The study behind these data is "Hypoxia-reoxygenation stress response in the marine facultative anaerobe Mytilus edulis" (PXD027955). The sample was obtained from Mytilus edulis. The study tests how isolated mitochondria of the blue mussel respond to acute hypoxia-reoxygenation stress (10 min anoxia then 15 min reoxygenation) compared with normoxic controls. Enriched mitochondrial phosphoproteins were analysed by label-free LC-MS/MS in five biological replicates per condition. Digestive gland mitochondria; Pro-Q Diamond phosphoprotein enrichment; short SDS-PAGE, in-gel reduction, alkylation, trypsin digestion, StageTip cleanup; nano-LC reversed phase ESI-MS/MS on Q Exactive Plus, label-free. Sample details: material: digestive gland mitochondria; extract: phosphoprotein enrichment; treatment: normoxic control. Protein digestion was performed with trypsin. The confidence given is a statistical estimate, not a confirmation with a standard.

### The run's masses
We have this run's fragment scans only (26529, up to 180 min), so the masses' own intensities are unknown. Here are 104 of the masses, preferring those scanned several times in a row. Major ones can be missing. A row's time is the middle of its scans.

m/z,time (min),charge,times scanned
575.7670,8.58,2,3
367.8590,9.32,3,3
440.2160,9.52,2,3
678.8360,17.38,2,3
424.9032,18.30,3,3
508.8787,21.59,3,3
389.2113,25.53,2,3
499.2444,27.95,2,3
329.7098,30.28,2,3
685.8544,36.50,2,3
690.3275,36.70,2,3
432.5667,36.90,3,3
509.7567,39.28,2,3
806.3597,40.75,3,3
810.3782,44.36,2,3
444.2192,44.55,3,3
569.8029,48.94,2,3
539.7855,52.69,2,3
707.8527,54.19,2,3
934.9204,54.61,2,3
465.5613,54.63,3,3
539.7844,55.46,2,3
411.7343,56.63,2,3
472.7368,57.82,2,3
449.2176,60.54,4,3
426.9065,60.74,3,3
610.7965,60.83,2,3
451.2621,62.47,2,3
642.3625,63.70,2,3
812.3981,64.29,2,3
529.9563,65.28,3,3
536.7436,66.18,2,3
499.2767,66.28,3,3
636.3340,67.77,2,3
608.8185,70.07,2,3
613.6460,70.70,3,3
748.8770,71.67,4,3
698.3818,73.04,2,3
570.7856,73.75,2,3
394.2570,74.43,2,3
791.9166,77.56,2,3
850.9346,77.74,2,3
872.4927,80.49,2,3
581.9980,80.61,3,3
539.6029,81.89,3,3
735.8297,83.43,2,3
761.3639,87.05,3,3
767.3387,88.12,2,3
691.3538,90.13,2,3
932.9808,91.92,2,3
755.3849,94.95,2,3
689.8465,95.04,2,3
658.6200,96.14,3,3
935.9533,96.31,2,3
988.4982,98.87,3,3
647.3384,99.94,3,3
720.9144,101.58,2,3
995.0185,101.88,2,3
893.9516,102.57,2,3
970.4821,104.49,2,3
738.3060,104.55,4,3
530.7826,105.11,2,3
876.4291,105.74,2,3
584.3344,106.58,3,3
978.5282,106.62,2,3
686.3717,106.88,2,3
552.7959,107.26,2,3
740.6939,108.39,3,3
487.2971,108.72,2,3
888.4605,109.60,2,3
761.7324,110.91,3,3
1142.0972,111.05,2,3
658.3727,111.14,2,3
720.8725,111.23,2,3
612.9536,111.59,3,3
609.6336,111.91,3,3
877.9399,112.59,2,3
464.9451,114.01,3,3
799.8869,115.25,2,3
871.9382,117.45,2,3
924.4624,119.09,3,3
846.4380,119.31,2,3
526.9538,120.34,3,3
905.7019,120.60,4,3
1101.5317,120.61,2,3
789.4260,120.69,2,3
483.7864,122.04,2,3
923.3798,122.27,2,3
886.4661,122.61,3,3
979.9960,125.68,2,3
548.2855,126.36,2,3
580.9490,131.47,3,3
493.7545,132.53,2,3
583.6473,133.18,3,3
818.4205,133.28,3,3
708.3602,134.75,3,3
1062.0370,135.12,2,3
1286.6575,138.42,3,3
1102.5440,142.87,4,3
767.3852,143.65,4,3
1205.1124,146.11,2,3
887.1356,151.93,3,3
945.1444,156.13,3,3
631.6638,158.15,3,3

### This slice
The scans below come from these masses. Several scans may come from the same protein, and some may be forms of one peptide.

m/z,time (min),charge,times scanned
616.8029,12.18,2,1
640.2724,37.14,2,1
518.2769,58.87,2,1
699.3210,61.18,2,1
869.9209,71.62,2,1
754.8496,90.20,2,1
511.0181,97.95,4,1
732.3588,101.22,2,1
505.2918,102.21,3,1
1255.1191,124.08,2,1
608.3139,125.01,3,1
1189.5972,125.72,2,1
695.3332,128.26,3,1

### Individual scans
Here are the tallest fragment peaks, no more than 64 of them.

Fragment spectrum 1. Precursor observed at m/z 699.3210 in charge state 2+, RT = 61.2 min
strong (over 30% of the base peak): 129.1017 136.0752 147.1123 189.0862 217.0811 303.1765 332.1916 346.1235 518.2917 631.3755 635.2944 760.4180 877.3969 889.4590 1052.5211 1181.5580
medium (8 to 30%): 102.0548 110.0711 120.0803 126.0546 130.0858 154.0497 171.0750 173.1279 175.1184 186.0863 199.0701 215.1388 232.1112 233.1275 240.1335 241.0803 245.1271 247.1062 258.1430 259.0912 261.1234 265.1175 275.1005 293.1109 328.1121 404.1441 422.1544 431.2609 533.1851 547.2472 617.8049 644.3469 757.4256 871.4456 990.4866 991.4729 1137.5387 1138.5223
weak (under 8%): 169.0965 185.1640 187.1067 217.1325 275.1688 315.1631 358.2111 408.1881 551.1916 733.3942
Candidate: SEEYEEISVGQK (90%)
Labelled peaks: 102.0548 immonium E; 129.1017 y_1-H2O; 130.0858 y_1-NH3; 136.0752 immonium Y; 147.1123 y_1; 169.0965 internal-SV-H2O; 186.0863 internal-GQ; 187.1067 internal-SV; 189.0862 a_2; 199.0701 b_2-H2O; 217.0811 b_2; 241.0803 internal-EE-H2O; 258.1430 y_2-NH3; 259.0912 internal-EE; 265.1175 internal-EY-CO; 275.1005 internal-EY-H2O; 275.1688 y_2; 293.1109 internal-EY; 315.1631 y_3-NH3; 328.1121 b_3-H2O; 332.1916 y_3; 346.1235 b_3; 404.1441 internal-EEY-H2O; 422.1544 internal-EEY; 431.2609 y_4; 518.2917 y_5; 631.3755 y_6; 760.4180 y_7; 871.4456 y_8-H2O; 889.4590 y_8; 1052.5211 y_9; 1181.5580 y_10

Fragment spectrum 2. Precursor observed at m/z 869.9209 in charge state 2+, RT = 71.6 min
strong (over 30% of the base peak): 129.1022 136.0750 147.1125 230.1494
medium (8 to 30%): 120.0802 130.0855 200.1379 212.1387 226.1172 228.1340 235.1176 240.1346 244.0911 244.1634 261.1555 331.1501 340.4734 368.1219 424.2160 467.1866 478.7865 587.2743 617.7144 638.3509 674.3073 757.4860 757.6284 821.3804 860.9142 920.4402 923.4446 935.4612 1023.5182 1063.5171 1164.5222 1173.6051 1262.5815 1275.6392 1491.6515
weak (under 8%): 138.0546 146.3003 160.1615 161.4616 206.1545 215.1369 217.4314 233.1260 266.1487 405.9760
Candidate: TKQDTTEIFSYYNK at M+1 (99%)
Labelled peaks: 120.0802 immonium F; 129.1022 y_1-H2O; 130.0855 y_1-NH3; 136.0750 immonium Y; 147.1125 y_1; 212.1387 b_2-H2O; 230.1494 b_2; 261.1555 y_2; 424.2160 y_3; 587.2743 y_4; 674.3073 y_5; 821.3804 y_6; 860.9142 precursor-NH3++; 1063.5171 y_8; 1491.6515 y_12-NH3

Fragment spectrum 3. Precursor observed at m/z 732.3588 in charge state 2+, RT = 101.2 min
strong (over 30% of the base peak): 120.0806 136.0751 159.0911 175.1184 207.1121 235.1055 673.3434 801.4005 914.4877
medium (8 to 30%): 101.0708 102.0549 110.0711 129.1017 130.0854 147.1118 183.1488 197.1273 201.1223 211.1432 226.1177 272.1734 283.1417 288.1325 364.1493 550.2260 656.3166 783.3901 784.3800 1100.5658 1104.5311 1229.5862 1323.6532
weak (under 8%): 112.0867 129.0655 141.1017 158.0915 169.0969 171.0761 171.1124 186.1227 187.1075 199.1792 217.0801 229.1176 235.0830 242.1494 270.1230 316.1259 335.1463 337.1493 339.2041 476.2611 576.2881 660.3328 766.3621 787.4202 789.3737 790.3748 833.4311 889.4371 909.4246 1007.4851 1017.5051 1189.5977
Candidate: SFEWIQPQIC[+57.0215]R (99%)
Labelled peaks: 101.0708 immonium Q; 102.0549 immonium E; 112.0867 immonium R-NH3; 120.0806 immonium F; 158.0915 y_1-NH3; 159.0911 immonium W; 175.1184 y_1; 207.1121 a_2; 226.1177 internal-QP; 235.1055 b_2; 242.1494 internal-IQ; 288.1325 internal-EW-CO; 316.1259 internal-EW; 335.1463 y_2; 339.2041 internal-IQP; 364.1493 b_3; 550.2260 b_4; 576.2881 y_4; 656.3166 y_5-NH3; 673.3434 y_5; 784.3800 y_6-NH3; 801.4005 y_6; 914.4877 y_7; 1100.5658 y_8; 1229.5862 y_9

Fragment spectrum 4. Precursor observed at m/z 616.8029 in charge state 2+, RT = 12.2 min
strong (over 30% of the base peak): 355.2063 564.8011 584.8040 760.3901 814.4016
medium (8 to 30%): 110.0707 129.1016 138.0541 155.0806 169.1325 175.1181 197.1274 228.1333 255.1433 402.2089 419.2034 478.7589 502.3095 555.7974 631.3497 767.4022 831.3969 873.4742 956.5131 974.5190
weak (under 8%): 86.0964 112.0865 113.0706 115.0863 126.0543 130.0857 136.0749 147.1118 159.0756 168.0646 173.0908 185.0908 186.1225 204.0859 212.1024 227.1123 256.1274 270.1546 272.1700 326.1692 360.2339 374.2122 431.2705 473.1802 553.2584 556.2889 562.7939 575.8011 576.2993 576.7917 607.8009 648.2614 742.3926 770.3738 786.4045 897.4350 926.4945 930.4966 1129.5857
Candidate: GTSRPVTDM[+15.9949]PR (60%)
Labelled peaks: 112.0865 immonium R-NH3; 159.0756 b_2; 175.1181 y_1; 255.1433 y_2-NH3; 272.1700 y_2; 355.2063 y_3-CH4SO; 374.2122 a_4; 402.2089 b_4; 419.2034 y_3; 584.8040 precursor-CH4SO++; 607.8009 precursor-H2O++; 767.4022 y_7-CH4SO; 786.4045 a_8; 814.4016 b_8; 831.3969 y_7; 897.4350 b_9-CH4SO

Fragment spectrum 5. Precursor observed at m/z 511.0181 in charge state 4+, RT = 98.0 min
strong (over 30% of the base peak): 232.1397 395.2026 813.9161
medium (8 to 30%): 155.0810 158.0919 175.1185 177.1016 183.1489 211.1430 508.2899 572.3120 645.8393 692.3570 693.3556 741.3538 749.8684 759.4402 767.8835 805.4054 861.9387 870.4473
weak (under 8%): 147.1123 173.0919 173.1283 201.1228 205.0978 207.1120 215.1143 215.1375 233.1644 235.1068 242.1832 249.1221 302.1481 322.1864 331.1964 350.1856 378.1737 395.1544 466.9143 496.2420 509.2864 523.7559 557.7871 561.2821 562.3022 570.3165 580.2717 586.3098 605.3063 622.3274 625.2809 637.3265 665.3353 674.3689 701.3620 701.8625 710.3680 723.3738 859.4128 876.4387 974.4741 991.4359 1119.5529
Candidate: FGPLKDEDRIFTNLYGR (99%)
Labelled peaks: 155.0810 internal-GP; 158.0919 y_1-NH3; 175.1185 y_1; 177.1016 a_2; 183.1489 internal-PL-CO; 205.0978 b_2; 211.1430 internal-PL; 215.1143 y_2-NH3; 232.1397 y_2; 249.1221 internal-FT; 302.1481 b_3; 378.1737 y_3-NH3; 395.2026 y_3; 508.2899 y_4; 570.3165 y_9++; 586.3098 b_10++; 605.3063 y_5-NH3; 622.3274 y_5; 692.3570 y_11++; 701.3620 b_12-H2O++; 701.8625 b_12-NH3++; 710.3680 b_12++; 723.3738 y_6; 741.3538 y_12-NH3++; 749.8684 y_12++; 805.4054 y_13-NH3++; 813.9161 y_13++; 861.9387 y_14-NH3++; 870.4473 y_7

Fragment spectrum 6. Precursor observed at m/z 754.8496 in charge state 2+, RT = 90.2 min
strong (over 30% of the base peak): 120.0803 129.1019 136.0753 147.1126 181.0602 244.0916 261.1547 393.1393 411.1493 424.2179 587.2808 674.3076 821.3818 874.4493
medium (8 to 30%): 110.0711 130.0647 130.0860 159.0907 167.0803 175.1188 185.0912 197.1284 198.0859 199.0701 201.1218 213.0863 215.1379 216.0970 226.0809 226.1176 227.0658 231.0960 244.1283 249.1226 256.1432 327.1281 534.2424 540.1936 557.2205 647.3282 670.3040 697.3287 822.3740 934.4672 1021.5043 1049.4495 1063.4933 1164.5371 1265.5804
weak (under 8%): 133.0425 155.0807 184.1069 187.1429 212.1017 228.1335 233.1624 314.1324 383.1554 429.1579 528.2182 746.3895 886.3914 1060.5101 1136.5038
Candidate: QDTTEIFSYYNK (99%)
Labelled peaks: 120.0803 immonium F; 129.1019 y_1-H2O; 130.0860 y_1-NH3; 136.0753 immonium Y; 147.1126 y_1; 213.0863 internal-TE-H2O; 216.0970 a_2; 226.0809 b_2-H2O; 227.0658 b_2-NH3; 231.0960 internal-TE; 244.0916 b_2; 244.1283 y_2-NH3; 261.1547 y_2; 327.1281 b_3-H2O; 424.2179 y_3; 429.1579 b_4-NH3; 557.2205 b_5-H2O; 587.2808 y_4; 670.3040 b_6-H2O; 674.3076 y_5; 821.3818 y_6; 934.4672 y_7; 1063.4933 y_8; 1164.5371 y_9; 1265.5804 y_10

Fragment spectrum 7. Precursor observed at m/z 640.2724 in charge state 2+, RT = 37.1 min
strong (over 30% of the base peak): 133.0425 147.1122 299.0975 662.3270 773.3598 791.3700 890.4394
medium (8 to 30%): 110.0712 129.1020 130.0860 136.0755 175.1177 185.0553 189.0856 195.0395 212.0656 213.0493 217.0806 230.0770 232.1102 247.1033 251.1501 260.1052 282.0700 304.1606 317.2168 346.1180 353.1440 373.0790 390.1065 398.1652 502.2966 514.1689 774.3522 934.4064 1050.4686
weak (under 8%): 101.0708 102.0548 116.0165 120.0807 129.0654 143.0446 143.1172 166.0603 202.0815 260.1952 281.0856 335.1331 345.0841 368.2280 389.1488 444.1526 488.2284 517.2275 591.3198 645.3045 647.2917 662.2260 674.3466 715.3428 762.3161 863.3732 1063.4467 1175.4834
Candidate: DNC[+57.0215]VEC[+57.0215]GQGLK (99%)
Labelled peaks: 101.0708 immonium Q; 102.0548 immonium E; 129.1020 y_1-H2O; 130.0860 y_1-NH3; 133.0425 immonium C(cam); 147.1122 y_1; 202.0815 a_2; 212.0656 b_2-H2O; 213.0493 b_2-NH3; 230.0770 b_2; 232.1102 internal-C[+57.0215]V-CO; 260.1052 internal-C[+57.0215]V; 260.1952 y_2; 317.2168 y_3; 346.1180 internal-C[+57.0215]GQ; 373.0790 b_3-NH3; 389.1488 internal-C[+57.0215]VE; 390.1065 b_3; 502.2966 y_5; 517.2275 y_9-NH3++; 645.3045 y_6-NH3; 662.3270 y_6; 773.3598 y_7-H2O; 791.3700 y_7; 890.4394 y_8; 1050.4686 y_9

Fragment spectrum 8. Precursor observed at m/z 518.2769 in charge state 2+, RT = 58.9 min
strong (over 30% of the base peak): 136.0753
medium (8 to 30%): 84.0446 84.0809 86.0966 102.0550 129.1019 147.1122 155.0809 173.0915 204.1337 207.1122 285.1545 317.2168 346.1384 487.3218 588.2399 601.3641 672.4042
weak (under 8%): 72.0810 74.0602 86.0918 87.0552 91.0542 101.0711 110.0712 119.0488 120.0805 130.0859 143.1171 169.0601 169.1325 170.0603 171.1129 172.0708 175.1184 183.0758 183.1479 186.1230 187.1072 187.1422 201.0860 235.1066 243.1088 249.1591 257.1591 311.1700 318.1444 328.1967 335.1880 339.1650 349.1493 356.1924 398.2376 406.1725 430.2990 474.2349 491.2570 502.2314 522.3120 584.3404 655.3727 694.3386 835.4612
Candidate: EAYANGLIGK (99%)
Labelled peaks: 84.0446 immonium E-H2O; 84.0809 immonium K-NH3; 86.0966 immonium L/I; 87.0552 immonium N; 102.0550 a_1; 129.1019 y_1-H2O; 130.0859 y_1-NH3; 136.0753 immonium Y; 143.1171 internal-GL-CO; 147.1122 y_1; 171.1129 internal-GL; 172.0708 internal-NG; 173.0915 a_2; 183.0758 b_2-H2O; 186.1230 y_2-H2O; 187.1072 y_2-NH3; 201.0860 b_2; 204.1337 y_2; 207.1122 internal-AY-CO; 235.1066 internal-AY; 243.1088 internal-ANG; 285.1545 internal-NGL; 317.2168 y_3; 346.1384 b_3-H2O; 349.1493 internal-YAN; 356.1924 internal-ANGL; 398.2376 internal-NGLI; 406.1725 internal-YANG; 430.2990 y_4; 487.3218 y_5; 584.3404 y_6-NH3; 588.2399 b_6-H2O; 601.3641 y_6; 655.3727 y_7-NH3; 672.4042 y_7; 835.4612 y_8

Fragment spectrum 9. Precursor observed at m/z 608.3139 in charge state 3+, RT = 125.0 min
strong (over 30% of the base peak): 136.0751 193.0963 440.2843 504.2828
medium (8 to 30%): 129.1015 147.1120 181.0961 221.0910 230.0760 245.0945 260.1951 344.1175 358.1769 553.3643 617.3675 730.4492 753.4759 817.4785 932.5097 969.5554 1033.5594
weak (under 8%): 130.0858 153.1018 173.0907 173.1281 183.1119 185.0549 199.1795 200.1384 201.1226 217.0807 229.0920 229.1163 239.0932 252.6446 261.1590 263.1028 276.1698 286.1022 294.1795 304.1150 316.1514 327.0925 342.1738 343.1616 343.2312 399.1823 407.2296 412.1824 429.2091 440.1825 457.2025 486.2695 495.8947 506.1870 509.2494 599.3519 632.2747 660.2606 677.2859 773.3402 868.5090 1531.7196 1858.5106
Candidate: GYIDNNLTDSLLPM[+15.9949]IK (99%)
Labelled peaks: 129.1015 y_1-H2O; 130.0858 y_1-NH3; 136.0751 immonium Y; 147.1120 y_1; 173.1281 internal-SL-CO; 183.1119 internal-SL-H2O; 193.0963 a_2; 201.1226 internal-SL; 217.0807 internal-TD; 221.0910 b_2; 229.0920 internal-NN; 229.1163 internal-ID; 230.0760 internal-DN; 245.0945 internal-PM[+15.9949]; 252.6446 y_4++; 260.1951 y_2; 286.1022 internal-TDS-H2O; 304.1150 internal-TDS; 316.1514 internal-DSL; 342.1738 internal-NNL; 343.1616 internal-IDN; 343.2312 y_3-CH4SO; 344.1175 internal-DNN; 358.1769 internal-LPM[+15.9949]; 407.2296 y_3; 440.2843 y_4-CH4SO; 457.2025 internal-IDNN; 486.2695 y_4-H2O; 504.2828 y_4; 553.3643 y_5-CH4SO; 617.3675 y_5; 660.2606 b_6-NH3; 677.2859 b_6; 730.4492 y_6; 773.3402 b_7-NH3; 817.4785 y_7; 868.5090 y_8-CH4SO; 932.5097 y_8; 969.5554 y_9-CH4SO; 1033.5594 y_9

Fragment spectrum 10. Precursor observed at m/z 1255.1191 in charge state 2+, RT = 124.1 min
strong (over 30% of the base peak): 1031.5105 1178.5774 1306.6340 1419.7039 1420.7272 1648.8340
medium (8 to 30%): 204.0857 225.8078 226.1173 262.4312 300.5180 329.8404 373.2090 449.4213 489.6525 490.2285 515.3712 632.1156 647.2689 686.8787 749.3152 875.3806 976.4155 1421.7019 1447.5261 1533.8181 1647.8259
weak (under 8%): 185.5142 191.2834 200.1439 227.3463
Candidate: TPQYEEIDLLQFPEATQTTGAR at M+1 (90%)
Labelled peaks: 226.1173 internal-PQ; 490.2285 b_4; 647.2689 internal-PQYEE; 976.4155 b_8; 1031.5105 y_10; 1178.5774 y_11; 1306.6340 y_12; 1647.8259 y_15; 1648.8340 y_15 M+1

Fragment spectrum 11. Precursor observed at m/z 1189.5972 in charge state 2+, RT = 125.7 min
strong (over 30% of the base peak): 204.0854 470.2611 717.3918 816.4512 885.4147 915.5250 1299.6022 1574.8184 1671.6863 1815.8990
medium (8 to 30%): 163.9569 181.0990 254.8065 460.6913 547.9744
Candidate: LLQDWM[+15.9949]SDTDGAIVVQDVVTR at M+1 (80%); else LLQDW[+15.9949]MSDTDGAIVVQDVVTR at M+1 (10%)
Too few site-determining ions to place the modification firmly.
Labelled peaks for the leading candidate: 470.2611 b_4; 717.3918 y_6; 816.4512 y_7; 915.5250 y_8; 1574.8184 y_15

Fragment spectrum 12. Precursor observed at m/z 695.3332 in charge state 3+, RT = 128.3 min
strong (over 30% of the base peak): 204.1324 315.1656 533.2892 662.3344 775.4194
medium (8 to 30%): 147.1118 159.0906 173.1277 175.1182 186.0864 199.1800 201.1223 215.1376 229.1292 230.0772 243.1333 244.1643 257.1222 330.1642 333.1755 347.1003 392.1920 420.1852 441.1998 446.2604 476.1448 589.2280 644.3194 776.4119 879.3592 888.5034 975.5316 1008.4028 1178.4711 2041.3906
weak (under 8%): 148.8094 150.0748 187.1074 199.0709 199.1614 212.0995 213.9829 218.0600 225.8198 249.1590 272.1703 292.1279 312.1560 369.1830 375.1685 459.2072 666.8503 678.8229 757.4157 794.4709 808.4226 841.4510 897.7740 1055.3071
Candidate: GAGAYIC[+57.0215]GEETSLIESLEGK (99%)
Labelled peaks: 147.1118 y_1; 173.1277 internal-SL-CO; 186.0864 b_3; 187.1074 y_2-NH3; 201.1223 internal-SL; 204.1324 y_2; 215.1376 internal-IE-CO; 218.0600 internal-C[+57.0215]G; 229.1292 a_4; 243.1333 internal-IE; 257.1222 b_4; 292.1279 internal-GAY; 312.1560 internal-IES-H2O; 315.1656 y_3-H2O; 330.1642 internal-IES; 333.1755 y_3; 347.1003 internal-C[+57.0215]GE; 392.1920 a_5; 420.1852 b_5; 446.2604 y_4; 459.2072 internal-ESLE; 476.1448 internal-C[+57.0215]GEE; 533.2892 y_5; 644.3194 y_6-H2O; 662.3344 y_6; 757.4157 y_7-H2O; 775.4194 y_7; 879.3592 b_9; 888.5034 y_8; 975.5316 y_9; 1008.4028 b_10; 1178.4711 b_12-H2O

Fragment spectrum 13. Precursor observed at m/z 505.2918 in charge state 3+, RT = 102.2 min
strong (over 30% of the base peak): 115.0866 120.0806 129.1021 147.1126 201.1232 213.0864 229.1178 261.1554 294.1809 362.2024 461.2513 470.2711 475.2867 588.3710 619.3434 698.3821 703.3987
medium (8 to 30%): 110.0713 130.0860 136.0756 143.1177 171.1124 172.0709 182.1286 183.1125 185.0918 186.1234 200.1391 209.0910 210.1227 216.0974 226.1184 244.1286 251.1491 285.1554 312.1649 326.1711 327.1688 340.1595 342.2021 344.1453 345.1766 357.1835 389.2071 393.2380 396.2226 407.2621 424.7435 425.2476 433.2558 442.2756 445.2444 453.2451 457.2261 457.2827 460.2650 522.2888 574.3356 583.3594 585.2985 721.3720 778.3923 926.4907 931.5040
Candidate: GKGNILDLDILTNK (99%)
Labelled peaks: 129.1021 y_1-H2O; 130.0860 y_1-NH3; 147.1126 y_1; 186.1234 b_2; 226.1184 b_3-NH3; 244.1286 y_2-NH3; 261.1554 y_2; 285.1554 internal-GNI; 340.1595 b_4-NH3; 342.2021 internal-ILD; 344.1453 internal-DLD; 345.1766 y_3-NH3; 357.1835 b_4; 362.2024 y_3; 442.2756 a_5; 453.2451 b_5-NH3; 457.2261 internal-LDLD; 470.2711 b_5; 475.2867 y_4; 583.3594 b_6; 588.3710 y_5; 698.3821 b_7; 703.3987 y_6; 926.4907 b_9; 931.5040 y_8

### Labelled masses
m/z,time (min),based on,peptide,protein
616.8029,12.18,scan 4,GTSRPVTDM[+15.9949]PR (uncertain),"SHANK (A0A8S3SQU6), if the peptide is right"
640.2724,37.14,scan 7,DNC[+57.0215]VEC[+57.0215]GQGLK,MRH domain-containing protein (A0A8S3V980)
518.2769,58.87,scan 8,EAYANGLIGK,NDUFV1 (A0A8S3TF75)
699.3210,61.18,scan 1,SEEYEEISVGQK,SHANK (A0A8S3SQU6)
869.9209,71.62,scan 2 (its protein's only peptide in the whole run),TKQDTTEIFSYYNK at M+1,Immunoglobulin V-set domain-containing protein (A0A8S3RLU0) (rests on one peptide)
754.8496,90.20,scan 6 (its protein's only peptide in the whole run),QDTTEIFSYYNK,Immunoglobulin V-set domain-containing protein (A0A8S3RLU0) (rests on one peptide)
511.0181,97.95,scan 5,FGPLKDEDRIFTNLYGR,NDUFV1 (A0A8S3TF75)
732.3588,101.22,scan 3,SFEWIQPQIC[+57.0215]R,MRH domain-containing protein (A0A8S3V980)
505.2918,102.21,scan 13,GKGNILDLDILTNK,MRPS27 (A0A8S3UC83)
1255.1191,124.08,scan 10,TPQYEEIDLLQFPEATQTTGAR at M+1,SHANK (A0A8S3SQU6)
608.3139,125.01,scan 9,GYIDNNLTDSLLPM[+15.9949]IK,MRPS27 (A0A8S3UC83)
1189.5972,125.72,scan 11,LLQDWM[+15.9949]SDTDGAIVVQDVVTR at M+1 (site uncertain),MRPS27 (A0A8S3UC83)
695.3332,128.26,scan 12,GAGAYIC[+57.0215]GEETSLIESLEGK,NDUFV1 (A0A8S3TF75)

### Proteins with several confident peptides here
- Scans 1 and 10: 2 peptides of SHANK (MEDL_37135, A0A8S3SQU6). These scans cover residues 70-81 and 98-119 of its 222 residues. Scan 4 may belong here too.
- Scans 2 and 6: 2 peptides of Immunoglobulin V-set domain-containing protein (MEDL_24508, A0A8S3RLU0). These scans cover residues 76-89 of its 209 residues.
- Scans 3 and 7: 2 peptides of MRH domain-containing protein (MEDL_66244, A0A8S3V980). These scans cover residues 340-350 and 624-634 of its 974 residues.
- Scans 5, 8 and 12: 3 peptides of NDUFV1 (MEDL_44892, A0A8S3TF75). These scans cover residues 37-53, 183-192 and 208-227 of its 233 residues.
- Scans 9, 11 and 13: 3 peptides of MRPS27 (MEDL_52576, A0A8S3UC83). These scans cover residues 67-80, 119-134 and 277-297 of its 479 residues.